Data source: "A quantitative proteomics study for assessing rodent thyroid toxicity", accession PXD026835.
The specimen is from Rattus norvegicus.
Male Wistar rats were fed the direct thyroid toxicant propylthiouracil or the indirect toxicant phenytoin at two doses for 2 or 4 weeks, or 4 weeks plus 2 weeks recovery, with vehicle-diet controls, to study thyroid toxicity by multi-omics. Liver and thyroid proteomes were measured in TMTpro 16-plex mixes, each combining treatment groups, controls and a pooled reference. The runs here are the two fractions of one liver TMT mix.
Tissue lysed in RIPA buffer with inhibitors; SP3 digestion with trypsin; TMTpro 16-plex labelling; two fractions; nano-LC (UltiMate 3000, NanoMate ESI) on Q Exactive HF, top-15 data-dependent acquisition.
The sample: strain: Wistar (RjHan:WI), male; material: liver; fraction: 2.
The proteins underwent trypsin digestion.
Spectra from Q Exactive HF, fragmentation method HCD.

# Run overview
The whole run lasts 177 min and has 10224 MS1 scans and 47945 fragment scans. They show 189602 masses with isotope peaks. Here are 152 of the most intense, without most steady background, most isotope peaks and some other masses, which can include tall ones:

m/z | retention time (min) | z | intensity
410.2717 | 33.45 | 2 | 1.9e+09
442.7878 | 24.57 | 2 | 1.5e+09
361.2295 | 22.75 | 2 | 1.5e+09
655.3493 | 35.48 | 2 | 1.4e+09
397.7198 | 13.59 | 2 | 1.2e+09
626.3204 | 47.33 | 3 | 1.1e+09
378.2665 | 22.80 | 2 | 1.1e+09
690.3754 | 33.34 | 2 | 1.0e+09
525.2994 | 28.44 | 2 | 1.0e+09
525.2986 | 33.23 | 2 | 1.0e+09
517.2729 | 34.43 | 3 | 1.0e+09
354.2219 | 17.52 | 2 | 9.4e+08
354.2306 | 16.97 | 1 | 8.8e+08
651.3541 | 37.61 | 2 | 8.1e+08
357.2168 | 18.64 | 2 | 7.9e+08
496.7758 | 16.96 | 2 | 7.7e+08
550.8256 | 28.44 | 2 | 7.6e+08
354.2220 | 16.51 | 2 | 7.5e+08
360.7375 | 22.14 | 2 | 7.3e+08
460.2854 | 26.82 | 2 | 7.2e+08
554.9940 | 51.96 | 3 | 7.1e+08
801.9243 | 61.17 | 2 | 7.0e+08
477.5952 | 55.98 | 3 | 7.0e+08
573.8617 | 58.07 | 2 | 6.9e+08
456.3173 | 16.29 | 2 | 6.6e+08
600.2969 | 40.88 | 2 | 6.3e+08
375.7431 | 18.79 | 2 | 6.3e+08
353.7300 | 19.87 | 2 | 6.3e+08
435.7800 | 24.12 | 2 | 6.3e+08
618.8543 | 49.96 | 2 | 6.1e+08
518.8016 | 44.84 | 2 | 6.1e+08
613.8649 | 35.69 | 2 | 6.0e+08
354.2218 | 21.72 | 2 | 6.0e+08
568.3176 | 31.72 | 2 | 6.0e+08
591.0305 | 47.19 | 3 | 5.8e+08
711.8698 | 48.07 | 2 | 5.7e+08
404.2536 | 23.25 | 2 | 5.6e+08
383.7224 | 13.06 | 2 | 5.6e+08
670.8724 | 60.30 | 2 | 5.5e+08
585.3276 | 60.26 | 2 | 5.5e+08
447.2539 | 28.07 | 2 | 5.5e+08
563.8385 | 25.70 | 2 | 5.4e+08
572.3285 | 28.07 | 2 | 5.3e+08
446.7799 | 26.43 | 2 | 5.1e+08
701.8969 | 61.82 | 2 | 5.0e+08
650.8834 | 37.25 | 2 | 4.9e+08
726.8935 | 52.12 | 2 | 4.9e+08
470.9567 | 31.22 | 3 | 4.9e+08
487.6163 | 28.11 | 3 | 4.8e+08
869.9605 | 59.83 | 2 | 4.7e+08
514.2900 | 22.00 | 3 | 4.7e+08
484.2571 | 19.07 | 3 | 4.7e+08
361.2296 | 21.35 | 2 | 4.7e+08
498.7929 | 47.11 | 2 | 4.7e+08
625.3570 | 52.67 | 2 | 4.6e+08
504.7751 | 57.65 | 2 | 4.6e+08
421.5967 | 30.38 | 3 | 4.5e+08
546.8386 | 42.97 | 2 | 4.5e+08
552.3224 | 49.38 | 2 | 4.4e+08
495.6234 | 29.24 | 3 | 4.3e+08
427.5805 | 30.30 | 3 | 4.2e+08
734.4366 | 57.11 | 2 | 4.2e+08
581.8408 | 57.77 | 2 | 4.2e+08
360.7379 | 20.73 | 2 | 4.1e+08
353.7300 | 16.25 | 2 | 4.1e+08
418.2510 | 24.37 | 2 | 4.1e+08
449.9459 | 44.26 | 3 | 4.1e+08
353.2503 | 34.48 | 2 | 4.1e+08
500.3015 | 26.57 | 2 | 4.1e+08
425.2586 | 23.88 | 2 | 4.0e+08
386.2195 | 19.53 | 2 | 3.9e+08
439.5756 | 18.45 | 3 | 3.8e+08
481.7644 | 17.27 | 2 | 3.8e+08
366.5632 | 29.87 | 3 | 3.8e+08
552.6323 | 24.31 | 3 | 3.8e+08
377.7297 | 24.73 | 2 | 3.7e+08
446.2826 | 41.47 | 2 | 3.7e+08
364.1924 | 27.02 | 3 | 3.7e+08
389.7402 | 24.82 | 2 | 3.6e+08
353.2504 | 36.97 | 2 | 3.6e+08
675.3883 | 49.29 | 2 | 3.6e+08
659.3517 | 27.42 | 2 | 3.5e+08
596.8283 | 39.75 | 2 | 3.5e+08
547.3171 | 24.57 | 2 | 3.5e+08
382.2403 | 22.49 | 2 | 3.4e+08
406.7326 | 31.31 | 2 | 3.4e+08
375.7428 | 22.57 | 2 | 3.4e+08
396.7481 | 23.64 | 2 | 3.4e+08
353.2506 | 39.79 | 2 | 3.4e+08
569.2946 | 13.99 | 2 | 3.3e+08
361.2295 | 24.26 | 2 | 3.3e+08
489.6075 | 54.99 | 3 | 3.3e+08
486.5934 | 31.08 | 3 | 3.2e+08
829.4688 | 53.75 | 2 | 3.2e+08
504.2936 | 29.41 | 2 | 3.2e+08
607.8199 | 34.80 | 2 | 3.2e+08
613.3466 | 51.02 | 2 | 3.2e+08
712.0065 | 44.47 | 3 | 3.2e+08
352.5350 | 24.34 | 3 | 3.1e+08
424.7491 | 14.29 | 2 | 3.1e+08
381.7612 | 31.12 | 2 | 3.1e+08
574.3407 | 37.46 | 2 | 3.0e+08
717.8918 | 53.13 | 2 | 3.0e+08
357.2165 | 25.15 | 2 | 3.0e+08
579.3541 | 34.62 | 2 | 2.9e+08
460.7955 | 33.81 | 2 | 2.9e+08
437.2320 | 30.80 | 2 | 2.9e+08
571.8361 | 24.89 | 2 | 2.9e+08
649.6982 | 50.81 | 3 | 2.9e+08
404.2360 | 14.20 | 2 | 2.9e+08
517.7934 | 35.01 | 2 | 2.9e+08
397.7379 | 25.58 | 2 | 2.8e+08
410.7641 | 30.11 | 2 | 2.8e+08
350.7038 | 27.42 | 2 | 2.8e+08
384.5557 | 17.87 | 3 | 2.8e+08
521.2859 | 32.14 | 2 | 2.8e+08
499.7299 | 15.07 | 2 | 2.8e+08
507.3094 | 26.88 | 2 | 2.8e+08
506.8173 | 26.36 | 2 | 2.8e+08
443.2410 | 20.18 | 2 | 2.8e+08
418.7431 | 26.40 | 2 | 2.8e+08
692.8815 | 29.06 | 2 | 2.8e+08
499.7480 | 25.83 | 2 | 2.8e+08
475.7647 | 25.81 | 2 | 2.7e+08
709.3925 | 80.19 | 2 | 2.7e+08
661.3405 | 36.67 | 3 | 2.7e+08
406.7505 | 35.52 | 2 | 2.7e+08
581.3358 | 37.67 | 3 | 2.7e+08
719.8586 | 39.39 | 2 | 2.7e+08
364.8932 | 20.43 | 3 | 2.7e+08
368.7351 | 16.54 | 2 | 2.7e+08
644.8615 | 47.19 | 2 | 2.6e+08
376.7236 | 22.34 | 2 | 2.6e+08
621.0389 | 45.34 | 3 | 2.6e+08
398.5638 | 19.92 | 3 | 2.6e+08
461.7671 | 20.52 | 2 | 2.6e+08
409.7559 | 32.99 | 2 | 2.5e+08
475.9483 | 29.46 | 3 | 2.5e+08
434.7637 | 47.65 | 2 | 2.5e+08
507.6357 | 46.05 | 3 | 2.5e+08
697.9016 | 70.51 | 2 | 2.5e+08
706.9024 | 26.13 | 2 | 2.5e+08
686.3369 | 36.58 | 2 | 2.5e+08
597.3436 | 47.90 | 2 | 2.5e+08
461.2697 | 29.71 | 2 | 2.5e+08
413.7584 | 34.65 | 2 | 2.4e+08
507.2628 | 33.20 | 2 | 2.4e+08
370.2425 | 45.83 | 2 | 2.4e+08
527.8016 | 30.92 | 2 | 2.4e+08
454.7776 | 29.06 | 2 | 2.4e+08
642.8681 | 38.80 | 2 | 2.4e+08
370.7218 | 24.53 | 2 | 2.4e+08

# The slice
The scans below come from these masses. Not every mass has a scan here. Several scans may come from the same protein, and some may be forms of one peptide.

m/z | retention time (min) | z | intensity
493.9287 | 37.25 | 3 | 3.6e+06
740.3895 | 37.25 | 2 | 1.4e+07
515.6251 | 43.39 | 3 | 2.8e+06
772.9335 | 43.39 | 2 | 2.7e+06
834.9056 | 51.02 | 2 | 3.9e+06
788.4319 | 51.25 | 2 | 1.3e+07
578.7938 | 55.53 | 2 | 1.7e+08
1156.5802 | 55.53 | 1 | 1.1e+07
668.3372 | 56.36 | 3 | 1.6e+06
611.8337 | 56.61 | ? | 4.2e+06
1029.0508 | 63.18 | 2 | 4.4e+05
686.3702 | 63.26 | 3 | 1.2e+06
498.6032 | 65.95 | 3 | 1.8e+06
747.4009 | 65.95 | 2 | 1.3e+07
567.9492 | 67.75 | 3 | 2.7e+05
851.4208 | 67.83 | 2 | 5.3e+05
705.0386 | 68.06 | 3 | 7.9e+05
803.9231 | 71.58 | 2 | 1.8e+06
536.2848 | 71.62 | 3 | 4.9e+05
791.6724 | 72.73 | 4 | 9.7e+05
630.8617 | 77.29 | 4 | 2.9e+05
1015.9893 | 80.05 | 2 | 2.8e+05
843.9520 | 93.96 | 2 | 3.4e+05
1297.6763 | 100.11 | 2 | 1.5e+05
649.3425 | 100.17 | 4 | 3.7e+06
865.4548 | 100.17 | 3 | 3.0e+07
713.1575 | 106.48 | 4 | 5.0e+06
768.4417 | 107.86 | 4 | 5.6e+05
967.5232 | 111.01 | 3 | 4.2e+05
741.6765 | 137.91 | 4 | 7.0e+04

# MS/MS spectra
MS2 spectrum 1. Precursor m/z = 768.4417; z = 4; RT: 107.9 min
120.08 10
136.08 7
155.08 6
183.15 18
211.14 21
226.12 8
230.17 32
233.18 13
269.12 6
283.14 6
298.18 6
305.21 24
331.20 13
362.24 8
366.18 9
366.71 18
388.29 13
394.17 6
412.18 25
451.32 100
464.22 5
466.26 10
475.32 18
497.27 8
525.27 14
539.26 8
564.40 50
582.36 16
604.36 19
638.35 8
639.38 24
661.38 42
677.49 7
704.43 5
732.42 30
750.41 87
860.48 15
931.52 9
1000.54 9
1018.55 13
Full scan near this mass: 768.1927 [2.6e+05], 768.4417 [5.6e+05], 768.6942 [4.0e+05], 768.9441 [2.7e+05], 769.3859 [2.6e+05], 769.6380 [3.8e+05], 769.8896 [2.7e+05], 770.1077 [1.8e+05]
What each peak is:
- 451.32: y1 +K(+304.21)
- 564.40: y2 +I
- 677.49: y3 +I
- 362.24: b1 +(+304.21)-G
- 475.32: b2 +I
- 604.36: b3 +E
- 661.38: b4 +G
- 732.42: b5 +A
- 860.48: b6 +Q
- 931.52: b7 +A
- 1018.55: b8 +S
- 1000.54: b8-H2O
- 704.43: a5
- 155.08: internal PG
- 183.15: internal PL-CO
- 211.14: internal PL
- 226.12: internal PGA
- 283.14: internal PGAG
- 298.18: internal SPL
- 412.18: internal PGAGE
- 525.27: internal PGAGEI
- 305.21: cleaved tag
Proposed peptide: (+304.21)-GIEGAQASPLIPGAGEIINADNIIK(+304.21) at M+1 [85%]; else none of these [15%]
Protein: ATP-binding cassette sub-family D member 3 (Abcd3, P16970)

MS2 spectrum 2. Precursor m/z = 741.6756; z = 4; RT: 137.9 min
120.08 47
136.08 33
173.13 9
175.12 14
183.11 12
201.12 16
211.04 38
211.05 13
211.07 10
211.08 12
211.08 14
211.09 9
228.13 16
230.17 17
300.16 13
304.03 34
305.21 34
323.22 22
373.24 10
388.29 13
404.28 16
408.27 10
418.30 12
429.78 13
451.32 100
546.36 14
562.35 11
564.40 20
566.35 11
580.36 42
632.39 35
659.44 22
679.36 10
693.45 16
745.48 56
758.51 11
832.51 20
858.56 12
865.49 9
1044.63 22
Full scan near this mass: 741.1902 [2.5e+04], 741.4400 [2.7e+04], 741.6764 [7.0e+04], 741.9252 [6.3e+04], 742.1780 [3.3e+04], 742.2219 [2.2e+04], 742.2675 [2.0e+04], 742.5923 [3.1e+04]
What each peak is:
- 451.32: y1 +K(+304.21)
- 580.36: y2 +E
- 693.45: y3 +I
- 404.28: b1 +(+304.21)-V
- 632.39: b3 +VE
- 745.48: b4 +L
- 858.56: b5 +L
- 1044.63: b7 +AD
- 562.35: y2-H2O
- 300.16: internal LAD
- 305.21: cleaved tag
Proposed peptide: (+304.21)-VVELLADIVQNISLEDSQIEK(+304.21) [90%]
Protein: Cytochrome b-c1 complex subunit 1, mitochondrial (Uqcrc1, Q68FY0)

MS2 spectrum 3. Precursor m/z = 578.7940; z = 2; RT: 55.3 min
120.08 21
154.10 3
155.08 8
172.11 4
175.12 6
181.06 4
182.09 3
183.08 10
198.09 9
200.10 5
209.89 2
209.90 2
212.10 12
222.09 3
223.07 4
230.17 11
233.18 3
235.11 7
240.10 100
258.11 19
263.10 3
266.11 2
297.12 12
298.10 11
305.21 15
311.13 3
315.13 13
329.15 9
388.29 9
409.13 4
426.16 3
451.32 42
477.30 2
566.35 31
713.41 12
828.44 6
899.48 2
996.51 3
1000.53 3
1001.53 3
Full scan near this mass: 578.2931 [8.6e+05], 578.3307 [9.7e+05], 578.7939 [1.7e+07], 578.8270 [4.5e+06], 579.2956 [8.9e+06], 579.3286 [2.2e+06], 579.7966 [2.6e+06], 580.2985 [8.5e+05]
What each peak is:
- 451.32: y1 +K(+304.21)
- 566.35: y2 +D
- 713.41: y3 +F
- 828.44: y4 +D
- 899.48: y5 +A
- 258.11: b2 +(+42.01)-SQ
- 329.15: b3 +A
- 240.10: b2-H2O
- 311.13: b3-H2O
- 426.16: b4-H2O
- 172.11: internal QA-CO
- 200.10: internal QA
- 235.11: internal DF-CO
- 263.10: internal DF
- 315.13: internal QAD
- 120.08: Imm-F
- 305.21: cleaved tag
Proposed peptide: (+42.01)-SQADFDK(+304.21) [99%]
Protein: Acyl-CoA-binding protein (Dbi, P11030)

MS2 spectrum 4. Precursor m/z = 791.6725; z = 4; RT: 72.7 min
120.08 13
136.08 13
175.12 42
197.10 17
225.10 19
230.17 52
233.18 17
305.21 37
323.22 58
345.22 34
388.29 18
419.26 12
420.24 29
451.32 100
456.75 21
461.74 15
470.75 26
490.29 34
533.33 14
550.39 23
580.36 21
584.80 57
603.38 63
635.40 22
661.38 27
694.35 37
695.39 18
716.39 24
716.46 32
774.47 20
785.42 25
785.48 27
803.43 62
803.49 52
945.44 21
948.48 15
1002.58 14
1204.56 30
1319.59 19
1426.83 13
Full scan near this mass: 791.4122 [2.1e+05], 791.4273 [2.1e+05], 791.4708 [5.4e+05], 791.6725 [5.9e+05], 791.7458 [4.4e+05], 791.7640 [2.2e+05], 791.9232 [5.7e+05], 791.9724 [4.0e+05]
What each peak is:
- 175.12: y1 +R
- 419.26: b1 +(+304.21)-N
- 490.29: b2 +A
- 603.38: b3 +L
- 716.46: b4 +I
- 803.49: b5 +S
- 785.48: b5-H2O
- 948.48: b15-NH3++
- 136.08: Imm-Y
- 305.21: cleaved tag
Proposed peptide: (+304.21)-NALISHLDGTTPVC(+57.02)EDIGRSLLTYGR at M+1 [90%]
Protein: Cytochrome b-c1 complex subunit 1, mitochondrial (Uqcrc1, Q68FY0)

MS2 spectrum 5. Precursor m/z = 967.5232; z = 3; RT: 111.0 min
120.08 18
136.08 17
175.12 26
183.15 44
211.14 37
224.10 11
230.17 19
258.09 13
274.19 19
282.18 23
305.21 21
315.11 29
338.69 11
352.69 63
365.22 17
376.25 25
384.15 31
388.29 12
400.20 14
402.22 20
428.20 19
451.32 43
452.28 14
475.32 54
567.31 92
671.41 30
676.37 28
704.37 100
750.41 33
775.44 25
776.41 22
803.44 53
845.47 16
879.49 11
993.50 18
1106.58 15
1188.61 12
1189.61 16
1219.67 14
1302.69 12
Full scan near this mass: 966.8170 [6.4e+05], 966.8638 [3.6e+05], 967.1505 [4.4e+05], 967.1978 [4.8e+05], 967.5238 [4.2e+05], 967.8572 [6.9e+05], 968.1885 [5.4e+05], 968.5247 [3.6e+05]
What each peak is:
- 175.12: y1 +R
- 274.19: y2 +V
- 750.41: y6
- 993.50: y8 +QD
- 1106.58: y9 +I
- 1219.67: y10 +L
- 452.28: b1 +(+304.21)-F
- 567.31: b2 +D
- 704.37: b3 +H
- 352.69: b3++
- 803.44: b4 +V
- 402.22: b4++
- 676.37: a3
- 775.44: a4
- 183.15: internal PL-CO
- 211.14: internal PL
- 282.18: internal PLA
- 384.15: internal PNGD
- 120.08: Imm-F
- 305.21: cleaved tag
Proposed peptide: (+304.21)-FDHVPLATPNGDILIQDLSFEVR [90%]
Protein: ATP-binding cassette sub-family D member 3 (Abcd3, P16970)

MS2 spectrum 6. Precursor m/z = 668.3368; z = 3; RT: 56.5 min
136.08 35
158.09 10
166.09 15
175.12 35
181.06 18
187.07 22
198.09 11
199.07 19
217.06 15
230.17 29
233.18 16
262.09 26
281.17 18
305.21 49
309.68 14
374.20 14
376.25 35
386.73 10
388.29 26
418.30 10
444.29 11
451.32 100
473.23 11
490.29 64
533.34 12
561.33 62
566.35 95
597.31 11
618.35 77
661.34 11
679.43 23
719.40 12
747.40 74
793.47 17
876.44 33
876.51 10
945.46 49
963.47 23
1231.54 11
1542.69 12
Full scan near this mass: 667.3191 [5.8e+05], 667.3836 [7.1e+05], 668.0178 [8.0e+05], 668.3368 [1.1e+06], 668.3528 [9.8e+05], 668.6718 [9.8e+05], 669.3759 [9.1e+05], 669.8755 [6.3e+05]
What each peak is:
- 175.12: y1 +R
- 1231.54: y9
- 1542.69: y12 +PVD
- 386.73: b4++
- 597.31: b7++ +EYE
- 661.34: b8++ +Q
- 158.09: y1-NH3
- 136.08: Imm-Y
- 305.21: cleaved tag
Proposed peptide: (+304.21)-RPVDEYEQC(+57.02)YLAR [90%]
Protein: Inhibitor of carbonic anhydrase (Inhca, A0ABK0LXQ3)
Probable co-eluting peptide: (+304.21)-ANAGEESVM(+15.99)NLDK(+304.21) [z=3] - y1 451.32, b2 490.29, b3 561.33, y2 566.35, b4 618.35, y3 679.43, b5 747.40, y4 793.47, b6 876.44, b7 963.47

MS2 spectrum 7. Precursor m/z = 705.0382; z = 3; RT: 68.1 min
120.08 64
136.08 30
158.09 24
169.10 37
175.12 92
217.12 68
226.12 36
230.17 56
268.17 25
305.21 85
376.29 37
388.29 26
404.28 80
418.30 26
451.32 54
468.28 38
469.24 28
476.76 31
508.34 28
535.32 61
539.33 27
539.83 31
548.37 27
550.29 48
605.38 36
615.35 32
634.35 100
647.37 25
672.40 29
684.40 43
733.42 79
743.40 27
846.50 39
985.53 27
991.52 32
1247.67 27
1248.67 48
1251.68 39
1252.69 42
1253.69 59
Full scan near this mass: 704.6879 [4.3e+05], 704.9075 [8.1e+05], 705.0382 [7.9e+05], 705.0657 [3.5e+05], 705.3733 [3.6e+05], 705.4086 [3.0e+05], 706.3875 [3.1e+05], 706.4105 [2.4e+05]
What each peak is:
- 451.32: y1 +K(+304.21)
- 508.34: y2 +G
- 469.24: y6++
- 634.35: b4
- 733.42: b5 +V
- 846.50: b6 +L
- 305.21: cleaved tag
Proposed peptide: (+304.21)-SGANVLIC(+57.02)GPN(+0.98)GC(+57.02)GK(+304.21) [80%]; else none of these [20%]
Protein: ATP-binding cassette sub-family D member 3 (Abcd3, P16970), if the peptide is right

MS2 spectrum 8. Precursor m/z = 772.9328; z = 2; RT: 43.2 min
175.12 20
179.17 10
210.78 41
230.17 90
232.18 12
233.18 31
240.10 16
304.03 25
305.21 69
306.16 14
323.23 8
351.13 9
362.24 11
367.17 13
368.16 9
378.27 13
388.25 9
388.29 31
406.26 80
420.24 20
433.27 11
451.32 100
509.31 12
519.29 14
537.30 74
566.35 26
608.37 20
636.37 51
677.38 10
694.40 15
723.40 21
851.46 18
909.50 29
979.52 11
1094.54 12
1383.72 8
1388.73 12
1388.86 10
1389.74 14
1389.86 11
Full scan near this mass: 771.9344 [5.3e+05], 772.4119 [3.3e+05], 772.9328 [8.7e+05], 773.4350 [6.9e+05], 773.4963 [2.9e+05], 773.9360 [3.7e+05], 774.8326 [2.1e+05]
What each peak is:
- 451.32: y1 +K(+304.21)
- 566.35: y2 +D
- 694.40: y3 +Q
- 909.50: y5 +SQ
- 406.26: b1 +(+304.21)-T
- 537.30: b2 +M
- 636.37: b3 +V
- 723.40: b4 +S
- 851.46: b5 +Q
- 979.52: b6 +Q
- 1094.54: b7 +D
- 677.38: y3-NH3
- 519.29: b2-H2O
- 378.27: a1
- 509.31: a2
- 608.37: a3
- 305.21: cleaved tag
Proposed peptide: (+304.21)-TMVSQQDK(+304.21) [99%]
Protein: ATP-binding cassette sub-family D member 3 (Abcd3, P16970)

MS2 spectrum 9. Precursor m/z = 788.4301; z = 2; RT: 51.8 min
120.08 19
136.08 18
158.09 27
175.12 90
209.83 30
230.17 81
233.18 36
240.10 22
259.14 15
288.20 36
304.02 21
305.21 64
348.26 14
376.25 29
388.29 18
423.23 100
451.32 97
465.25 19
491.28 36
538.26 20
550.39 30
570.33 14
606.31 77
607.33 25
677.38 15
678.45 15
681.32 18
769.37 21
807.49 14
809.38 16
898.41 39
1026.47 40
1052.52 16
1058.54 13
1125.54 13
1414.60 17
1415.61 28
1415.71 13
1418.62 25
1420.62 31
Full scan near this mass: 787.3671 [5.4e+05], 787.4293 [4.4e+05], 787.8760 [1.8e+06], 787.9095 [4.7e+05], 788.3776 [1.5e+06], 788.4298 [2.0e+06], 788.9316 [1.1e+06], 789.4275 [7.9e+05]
What each peak is:
- 451.32: y1 +K(+304.21)
- 550.39: y2 +V
- 678.45: y3 +Q
- 807.49: y4 +E
- 376.25: b1 +(+304.21)-A
- 491.28: b2 +D
- 606.31: b3 +D
- 769.37: b4 +Y
- 898.41: b5 +E
- 1026.47: b6 +Q
- 1125.54: b7 +V
- 348.26: a1
- 136.08: Imm-Y
- 305.21: cleaved tag
Proposed peptide: (+304.21)-ADDYEQVK(+304.21) [99%]
Protein: ATPase H+ transporting V0 subunit D1 (Atp6v0d1, F7FFW7)

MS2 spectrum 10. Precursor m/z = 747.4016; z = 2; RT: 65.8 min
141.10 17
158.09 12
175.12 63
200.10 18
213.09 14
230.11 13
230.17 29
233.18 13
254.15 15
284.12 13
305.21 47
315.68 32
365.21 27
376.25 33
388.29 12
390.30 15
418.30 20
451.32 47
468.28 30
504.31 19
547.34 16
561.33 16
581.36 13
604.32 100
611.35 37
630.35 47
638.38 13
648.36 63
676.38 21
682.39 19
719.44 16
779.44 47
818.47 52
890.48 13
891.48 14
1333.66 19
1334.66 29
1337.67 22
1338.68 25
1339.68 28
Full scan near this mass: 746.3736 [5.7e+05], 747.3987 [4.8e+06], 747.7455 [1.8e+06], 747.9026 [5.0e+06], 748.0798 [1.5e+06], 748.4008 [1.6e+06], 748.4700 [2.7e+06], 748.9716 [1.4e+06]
What each peak is:
- 175.12: y1 +R
- 604.32: y5
- 418.30: b1 +(+304.21)-I
- 547.34: b2 +E
- 676.38: b3 +E
- 890.48: b5 +VD
- 158.09: y1-NH3
- 390.30: a1
- 305.21: cleaved tag
- 891.48: b5 isotope
Proposed peptide: (+304.21)-IEEVDAQMVR [99%]
Protein: Cytochrome b-c1 complex subunit 1, mitochondrial (Uqcrc1, Q68FY0)

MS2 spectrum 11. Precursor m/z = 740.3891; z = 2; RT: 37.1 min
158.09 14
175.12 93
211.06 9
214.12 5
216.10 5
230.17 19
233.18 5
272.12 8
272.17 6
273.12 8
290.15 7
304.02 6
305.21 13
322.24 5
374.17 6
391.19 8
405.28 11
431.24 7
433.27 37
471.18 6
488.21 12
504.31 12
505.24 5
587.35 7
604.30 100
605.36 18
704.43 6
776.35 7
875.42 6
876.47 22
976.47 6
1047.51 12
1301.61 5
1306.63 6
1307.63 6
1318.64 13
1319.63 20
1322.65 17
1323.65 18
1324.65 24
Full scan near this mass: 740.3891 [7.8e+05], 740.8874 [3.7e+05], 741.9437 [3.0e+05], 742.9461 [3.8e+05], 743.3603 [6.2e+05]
What each peak is:
- 175.12: y1 +R
- 290.15: y2 +D
- 391.19: y3 +T
- 505.24: y4 +N
- 604.30: y5 +V
- 776.35: y7 +GD
- 875.42: y8 +V
- 976.47: y9 +T
- 1047.51: y10 +A
- 433.27: b1 +(+304.21)-Q
- 504.31: b2 +A
- 605.36: b3 +T
- 704.43: b4 +V
- 876.47: b6 +GD
- 158.09: y1-NH3
- 273.12: y2-NH3
- 374.17: y3-NH3
- 488.21: y4-NH3
- 587.35: b3-H2O
- 405.28: a1
- 214.12: internal VN
- 216.10: internal NT
- 272.12: internal VGD
- 305.21: cleaved tag
Proposed peptide: (+304.21)-QATVGDVNTDR [99%]
Protein: Acyl-CoA-binding protein (Dbi, P11030)

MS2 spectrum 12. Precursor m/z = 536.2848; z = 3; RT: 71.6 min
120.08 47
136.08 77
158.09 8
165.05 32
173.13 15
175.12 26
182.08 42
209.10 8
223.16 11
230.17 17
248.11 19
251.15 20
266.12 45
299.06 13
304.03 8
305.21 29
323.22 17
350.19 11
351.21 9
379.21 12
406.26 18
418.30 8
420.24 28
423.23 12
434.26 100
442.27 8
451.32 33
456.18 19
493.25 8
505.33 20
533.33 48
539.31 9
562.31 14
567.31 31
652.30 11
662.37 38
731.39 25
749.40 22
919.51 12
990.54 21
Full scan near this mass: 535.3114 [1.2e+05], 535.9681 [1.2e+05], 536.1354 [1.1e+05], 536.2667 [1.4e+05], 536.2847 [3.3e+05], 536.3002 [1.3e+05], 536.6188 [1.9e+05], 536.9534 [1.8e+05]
What each peak is:
- 182.08: y1 +Y
- 434.26: b1 +(+304.21)-E
- 533.33: b2 +V
- 662.37: b3 +E
- 749.40: b4 +S
- 919.51: b6 +IG
- 990.54: b7 +A
- 731.39: b4-H2O
- 406.26: a1
- 505.33: a2
- 209.10: internal AH
- 223.16: internal HL-CO
- 251.15: internal HL
- 266.12: internal GAH
- 379.21: internal IGAH
- 136.08: Imm-Y
- 305.21: cleaved tag
Proposed peptide: (+304.21)-EVESIGAHLNAY [99%]
Protein: Cytochrome b-c1 complex subunit 1, mitochondrial (Uqcrc1, Q68FY0)

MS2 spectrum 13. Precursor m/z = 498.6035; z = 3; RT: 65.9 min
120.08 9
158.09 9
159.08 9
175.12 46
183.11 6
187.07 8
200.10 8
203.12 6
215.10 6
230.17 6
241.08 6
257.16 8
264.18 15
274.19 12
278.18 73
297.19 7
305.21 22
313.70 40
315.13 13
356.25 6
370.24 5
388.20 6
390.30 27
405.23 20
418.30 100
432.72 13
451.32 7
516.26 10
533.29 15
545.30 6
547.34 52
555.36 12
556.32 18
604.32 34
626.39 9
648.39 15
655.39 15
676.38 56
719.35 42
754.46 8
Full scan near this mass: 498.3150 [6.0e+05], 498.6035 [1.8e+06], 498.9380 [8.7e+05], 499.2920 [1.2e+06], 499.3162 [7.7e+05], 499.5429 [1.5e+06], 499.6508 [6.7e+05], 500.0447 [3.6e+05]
The same neutral mass as scan 10, in a different charge state and at about the same time. Shared peaks include scan 10's b1, b2, b3, y1 and y5.
What each peak is:
- 175.12: y1 +R
- 274.19: y2 +V
- 405.23: y3 +M
- 533.29: y4 +Q
- 604.32: y5 +A
- 719.35: y6 +D
- 418.30: b1 +(+304.21)-I
- 547.34: b2 +E
- 676.38: b3 +E
- 158.09: y1-NH3
- 257.16: y2-NH3
- 388.20: y3-NH3
- 516.26: y4-NH3
- 390.30: a1
- 648.39: a3
- 159.08: internal DA-CO
- 187.07: internal DA
- 200.10: internal AQ
- 215.10: internal VD
- 315.13: internal DAQ
- 305.21: cleaved tag
Proposed peptide: (+304.21)-IEEVDAQMVR [99%]
Protein: Cytochrome b-c1 complex subunit 1, mitochondrial (Uqcrc1, Q68FY0)

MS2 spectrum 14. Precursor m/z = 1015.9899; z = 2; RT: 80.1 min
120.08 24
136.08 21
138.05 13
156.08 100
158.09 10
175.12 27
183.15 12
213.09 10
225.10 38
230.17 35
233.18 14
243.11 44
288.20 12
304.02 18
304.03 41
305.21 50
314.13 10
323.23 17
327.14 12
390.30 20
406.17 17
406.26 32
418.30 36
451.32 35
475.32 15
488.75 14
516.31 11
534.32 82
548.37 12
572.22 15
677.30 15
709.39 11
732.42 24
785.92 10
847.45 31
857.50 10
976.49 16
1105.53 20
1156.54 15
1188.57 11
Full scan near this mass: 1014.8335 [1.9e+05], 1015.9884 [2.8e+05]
What each peak is:
- 156.08: y1 +H
- 243.11: y2 +S
- 406.17: y3 +Y
- 406.26: b1 +(+304.21)-T
- 534.32: b2 +Q
- 732.42: b4 +PT
- 847.45: b5 +D
- 976.49: b6 +E
- 1105.53: b7 +E
- 225.10: y2-H2O
- 516.31: b2-H2O
- 1188.57: b8-CH4SO
- 314.13: internal PTD
- 572.22: internal PTDEE
- 120.08: Imm-F
- 136.08: Imm-Y
- 305.21: cleaved tag
Proposed peptide: (+304.21)-TQPTDEEM(+15.99)LFIYSH [99%]
Protein: Acyl-CoA-binding protein (Dbi, P11030)

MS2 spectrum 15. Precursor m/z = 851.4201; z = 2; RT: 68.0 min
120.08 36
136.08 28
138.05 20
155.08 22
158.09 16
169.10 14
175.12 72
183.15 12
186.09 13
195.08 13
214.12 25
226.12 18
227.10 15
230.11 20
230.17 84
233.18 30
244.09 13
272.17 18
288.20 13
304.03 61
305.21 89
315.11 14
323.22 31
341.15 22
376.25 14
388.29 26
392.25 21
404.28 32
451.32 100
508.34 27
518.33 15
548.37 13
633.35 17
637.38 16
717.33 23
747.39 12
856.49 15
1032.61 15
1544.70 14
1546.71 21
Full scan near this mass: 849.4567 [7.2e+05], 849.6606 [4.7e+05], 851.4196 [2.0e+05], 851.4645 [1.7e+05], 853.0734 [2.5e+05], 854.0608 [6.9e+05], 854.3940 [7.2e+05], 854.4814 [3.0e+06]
What each peak is:
- 175.12: y1 +R
- 717.33: y6
- 392.25: b1 +(+304.21)-S
- 158.09: y1-NH3
- 120.08: Imm-F
- 305.21: cleaved tag
Proposed peptide: (+304.21)-SFGQFNPGC(+57.02)VER [90%]
Protein: RNA-binding protein 47 (Rbm47, Q66H68)

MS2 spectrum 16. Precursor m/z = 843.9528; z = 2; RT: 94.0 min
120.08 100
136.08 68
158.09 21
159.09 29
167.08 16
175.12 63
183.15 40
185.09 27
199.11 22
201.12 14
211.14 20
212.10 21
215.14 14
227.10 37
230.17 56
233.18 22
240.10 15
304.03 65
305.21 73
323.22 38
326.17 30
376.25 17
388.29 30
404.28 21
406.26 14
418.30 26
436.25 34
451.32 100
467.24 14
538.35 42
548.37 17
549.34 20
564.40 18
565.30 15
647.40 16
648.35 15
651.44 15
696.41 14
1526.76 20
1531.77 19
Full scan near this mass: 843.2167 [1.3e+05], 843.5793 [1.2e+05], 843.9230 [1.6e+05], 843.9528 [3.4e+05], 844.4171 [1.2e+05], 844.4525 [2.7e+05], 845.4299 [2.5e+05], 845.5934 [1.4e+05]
What each peak is:
- 175.12: y1 +R
- 436.25: b1 +(+304.21)-M
- 549.34: b2 +L
- 696.41: b3 +F
- 158.09: y1-NH3
- 120.08: Imm-F
- 305.21: cleaved tag
Proposed peptide: (+304.21)-MLFNQQELFGR [90%]
Protein: Inhibitor of carbonic anhydrase (Inhca, A0ABK0LXQ3)

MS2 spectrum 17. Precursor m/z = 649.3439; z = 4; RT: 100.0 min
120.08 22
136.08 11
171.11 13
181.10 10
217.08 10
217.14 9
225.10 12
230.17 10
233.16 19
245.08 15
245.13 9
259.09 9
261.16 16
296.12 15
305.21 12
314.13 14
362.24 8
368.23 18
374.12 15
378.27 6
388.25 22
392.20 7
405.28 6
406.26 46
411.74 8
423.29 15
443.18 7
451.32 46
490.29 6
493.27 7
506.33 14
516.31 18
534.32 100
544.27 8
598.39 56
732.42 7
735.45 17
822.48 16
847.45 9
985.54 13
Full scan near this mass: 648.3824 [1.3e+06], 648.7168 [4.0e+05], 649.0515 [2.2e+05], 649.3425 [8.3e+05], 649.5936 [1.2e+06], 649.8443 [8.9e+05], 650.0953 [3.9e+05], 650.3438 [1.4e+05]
Relative to scan 14, this peptide measures about 563.38 Da heavier. Recurring here: scan 14's b1, b2, b4 and b5.
What each peak is:
- 451.32: y1 +K(+304.21)
- 598.39: y2 +F
- 735.45: y3 +H
- 368.23: y3++
- 822.48: y4 +S
- 411.74: y4++
- 985.54: y5 +Y
- 493.27: y5++
- 406.26: b1 +(+304.21)-T
- 534.32: b2 +Q
- 732.42: b4 +PT
- 847.45: b5 +D
- 516.31: b2-H2O
- 378.27: a1
- 506.33: a2
- 217.08: internal TD
- 217.14: internal ML-CO
- 225.10: internal SH
- 233.16: internal LF-CO
- 245.08: internal DE
- 245.13: internal ML
- 259.09: internal EE
- 261.16: internal LF
- 296.12: internal PTD-H2O
- 314.13: internal PTD
- 374.12: internal DEE
- 392.20: internal MLF
- 443.18: internal PTDE
- 120.08: Imm-F
- 136.08: Imm-Y
- 305.21: cleaved tag
Proposed peptide: (+304.21)-TQPTDEEMLFIYSHFK(+304.21) [99%]
Protein: Acyl-CoA-binding protein (Dbi, P11030)

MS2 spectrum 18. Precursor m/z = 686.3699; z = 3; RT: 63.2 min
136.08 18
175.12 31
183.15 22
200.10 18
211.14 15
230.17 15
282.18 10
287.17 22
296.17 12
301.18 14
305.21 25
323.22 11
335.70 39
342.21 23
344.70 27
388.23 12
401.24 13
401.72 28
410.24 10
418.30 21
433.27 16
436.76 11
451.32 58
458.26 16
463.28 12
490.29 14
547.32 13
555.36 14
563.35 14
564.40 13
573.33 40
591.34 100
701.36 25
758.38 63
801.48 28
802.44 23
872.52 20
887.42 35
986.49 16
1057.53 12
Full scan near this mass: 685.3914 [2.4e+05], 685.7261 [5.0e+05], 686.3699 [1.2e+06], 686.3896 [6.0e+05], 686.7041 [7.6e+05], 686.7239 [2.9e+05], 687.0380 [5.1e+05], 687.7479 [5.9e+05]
What each peak is:
- 175.12: y1 +R
- 388.23: y3 +NV
- 701.36: y6 +PSE
- 758.38: y7 +G
- 887.42: y8 +E
- 986.49: y9 +V
- 1057.53: y10 +A
- 433.27: b1 +(+304.21)-Q
- 490.29: b2 +G
- 591.34: b3 +T
- 801.48: b5 +PL
- 872.52: b6 +A
- 573.33: b3-H2O
- 563.35: a3
- 183.15: internal PL-CO
- 200.10: internal AQ
- 211.14: internal PL
- 282.18: internal PLA
- 410.24: internal PLAQ
- 305.21: cleaved tag
Proposed peptide: (+304.21)-QGTPLAQAVEGPSENVR [99%]
Protein: Cytochrome b-c1 complex subunit 1, mitochondrial (Uqcrc1, Q68FY0)

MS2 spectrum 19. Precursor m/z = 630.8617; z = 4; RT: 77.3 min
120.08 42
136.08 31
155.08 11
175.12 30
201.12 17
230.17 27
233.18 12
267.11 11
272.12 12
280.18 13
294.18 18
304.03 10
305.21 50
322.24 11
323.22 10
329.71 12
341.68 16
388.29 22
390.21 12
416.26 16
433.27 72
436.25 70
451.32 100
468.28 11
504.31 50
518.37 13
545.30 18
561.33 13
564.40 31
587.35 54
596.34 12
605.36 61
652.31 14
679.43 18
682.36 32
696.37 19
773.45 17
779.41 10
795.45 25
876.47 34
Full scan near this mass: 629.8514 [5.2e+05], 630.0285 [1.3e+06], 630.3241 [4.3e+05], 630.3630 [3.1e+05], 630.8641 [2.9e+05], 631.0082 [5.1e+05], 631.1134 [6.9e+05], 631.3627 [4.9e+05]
Relative to scan 11, the neutral mass is about 1040.65 Da heavier. Recurring here: that scan's b1, b2, b3 and b6.
What each peak is:
- 451.32: y1 +K(+304.21)
- 564.40: y2 +L
- 679.43: y3 +D
- 773.45: y11++
- 433.27: b1 +(+304.21)-Q
- 504.31: b2 +A
- 605.36: b3 +T
- 876.47: b6 +VGD
- 587.35: b3-H2O
- 155.08: internal PG
- 201.12: internal TV
- 272.12: internal VGD
- 305.21: cleaved tag
Proposed peptide: (+304.21)-QATVGDVNTDRPGLLDLK(+304.21) [90%]
Protein: Acyl-CoA-binding protein (Dbi, P11030)
Probable co-eluting peptide: (+304.21)-MPYTEAVIHEIQR [z=3] - y1 175.12, y3 416.26, y4 545.30, y5 682.36, b3 696.37, y6 795.45

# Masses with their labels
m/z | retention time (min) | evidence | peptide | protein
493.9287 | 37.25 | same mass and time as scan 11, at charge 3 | (+304.21)-QATVGDVNTDR | Dbi
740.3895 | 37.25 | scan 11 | (+304.21)-QATVGDVNTDR | Dbi
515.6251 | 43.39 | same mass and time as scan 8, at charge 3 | (+304.21)-TMVSQQDK(+304.21) | Abcd3
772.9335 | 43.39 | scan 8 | (+304.21)-TMVSQQDK(+304.21) | Abcd3
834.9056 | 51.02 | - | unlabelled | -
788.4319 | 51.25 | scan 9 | (+304.21)-ADDYEQVK(+304.21) | Atp6v0d1
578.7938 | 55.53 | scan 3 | (+42.01)-SQADFDK(+304.21) | Dbi
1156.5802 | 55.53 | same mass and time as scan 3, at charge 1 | (+42.01)-SQADFDK(+304.21) | Dbi
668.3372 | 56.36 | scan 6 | (+304.21)-RPVDEYEQC(+57.02)YLAR | Inhca
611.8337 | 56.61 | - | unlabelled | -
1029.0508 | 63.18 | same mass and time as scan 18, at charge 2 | (+304.21)-QGTPLAQAVEGPSENVR | Uqcrc1
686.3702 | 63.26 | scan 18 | (+304.21)-QGTPLAQAVEGPSENVR | Uqcrc1
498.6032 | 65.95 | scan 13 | (+304.21)-IEEVDAQMVR | Uqcrc1
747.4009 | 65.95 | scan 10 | (+304.21)-IEEVDAQMVR | Uqcrc1
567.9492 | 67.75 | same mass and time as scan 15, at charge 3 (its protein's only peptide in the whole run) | (+304.21)-SFGQFNPGC(+57.02)VER | Rbm47 (rests on one peptide)
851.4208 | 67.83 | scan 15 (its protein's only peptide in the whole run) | (+304.21)-SFGQFNPGC(+57.02)VER | Rbm47 (rests on one peptide)
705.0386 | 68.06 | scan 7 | (+304.21)-SGANVLIC(+57.02)GPN(+0.98)GC(+57.02)GK(+304.21) (uncertain) | Abcd3, if the peptide is right
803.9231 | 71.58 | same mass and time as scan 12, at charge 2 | (+304.21)-EVESIGAHLNAY | Uqcrc1
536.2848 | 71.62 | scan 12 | (+304.21)-EVESIGAHLNAY | Uqcrc1
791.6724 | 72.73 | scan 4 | (+304.21)-NALISHLDGTTPVC(+57.02)EDIGRSLLTYGR at M+1 | Uqcrc1
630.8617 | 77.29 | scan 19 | (+304.21)-QATVGDVNTDRPGLLDLK(+304.21) | Dbi
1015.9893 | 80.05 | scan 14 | (+304.21)-TQPTDEEM(+15.99)LFIYSH | Dbi
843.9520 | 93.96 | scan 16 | (+304.21)-MLFNQQELFGR | Inhca
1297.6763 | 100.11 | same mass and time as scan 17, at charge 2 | (+304.21)-TQPTDEEMLFIYSHFK(+304.21) | Dbi
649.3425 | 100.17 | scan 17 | (+304.21)-TQPTDEEMLFIYSHFK(+304.21) | Dbi
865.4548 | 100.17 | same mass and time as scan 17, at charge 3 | (+304.21)-TQPTDEEMLFIYSHFK(+304.21) | Dbi
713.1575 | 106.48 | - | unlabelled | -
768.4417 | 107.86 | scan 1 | (+304.21)-GIEGAQASPLIPGAGEIINADNIIK(+304.21) at M+1 | Abcd3
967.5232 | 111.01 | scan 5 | (+304.21)-FDHVPLATPNGDILIQDLSFEVR | Abcd3
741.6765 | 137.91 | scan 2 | (+304.21)-VVELLADIVQNISLEDSQIEK(+304.21) | Uqcrc1

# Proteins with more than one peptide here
- Scans 1, 5 and 8: 3 peptides of ATP-binding cassette sub-family D member 3 (Abcd3, P16970). These scans cover residues 409-464 of its 659 residues. Scan 7 may belong here too.
- Scans 2, 4, 10, 12, 13 and 18: 5 peptides of Cytochrome b-c1 complex subunit 1, mitochondrial (Uqcrc1, Q68FY0). These scans cover residues 112-123, 143-163, 193-209, 397-422 and 433-442 of its 480 residues.
- Scans 3, 11, 14, 17 and 19: 5 peptides of Acyl-CoA-binding protein (Dbi, P11030). These scans cover residues 2-8 and 18-51 of its 87 residues.
- Scans 6 and 16: 2 peptides of Inhibitor of carbonic anhydrase (Inhca, A0ABK0LXQ3). These scans cover residues 360-372 and 730-740 of its 808 residues.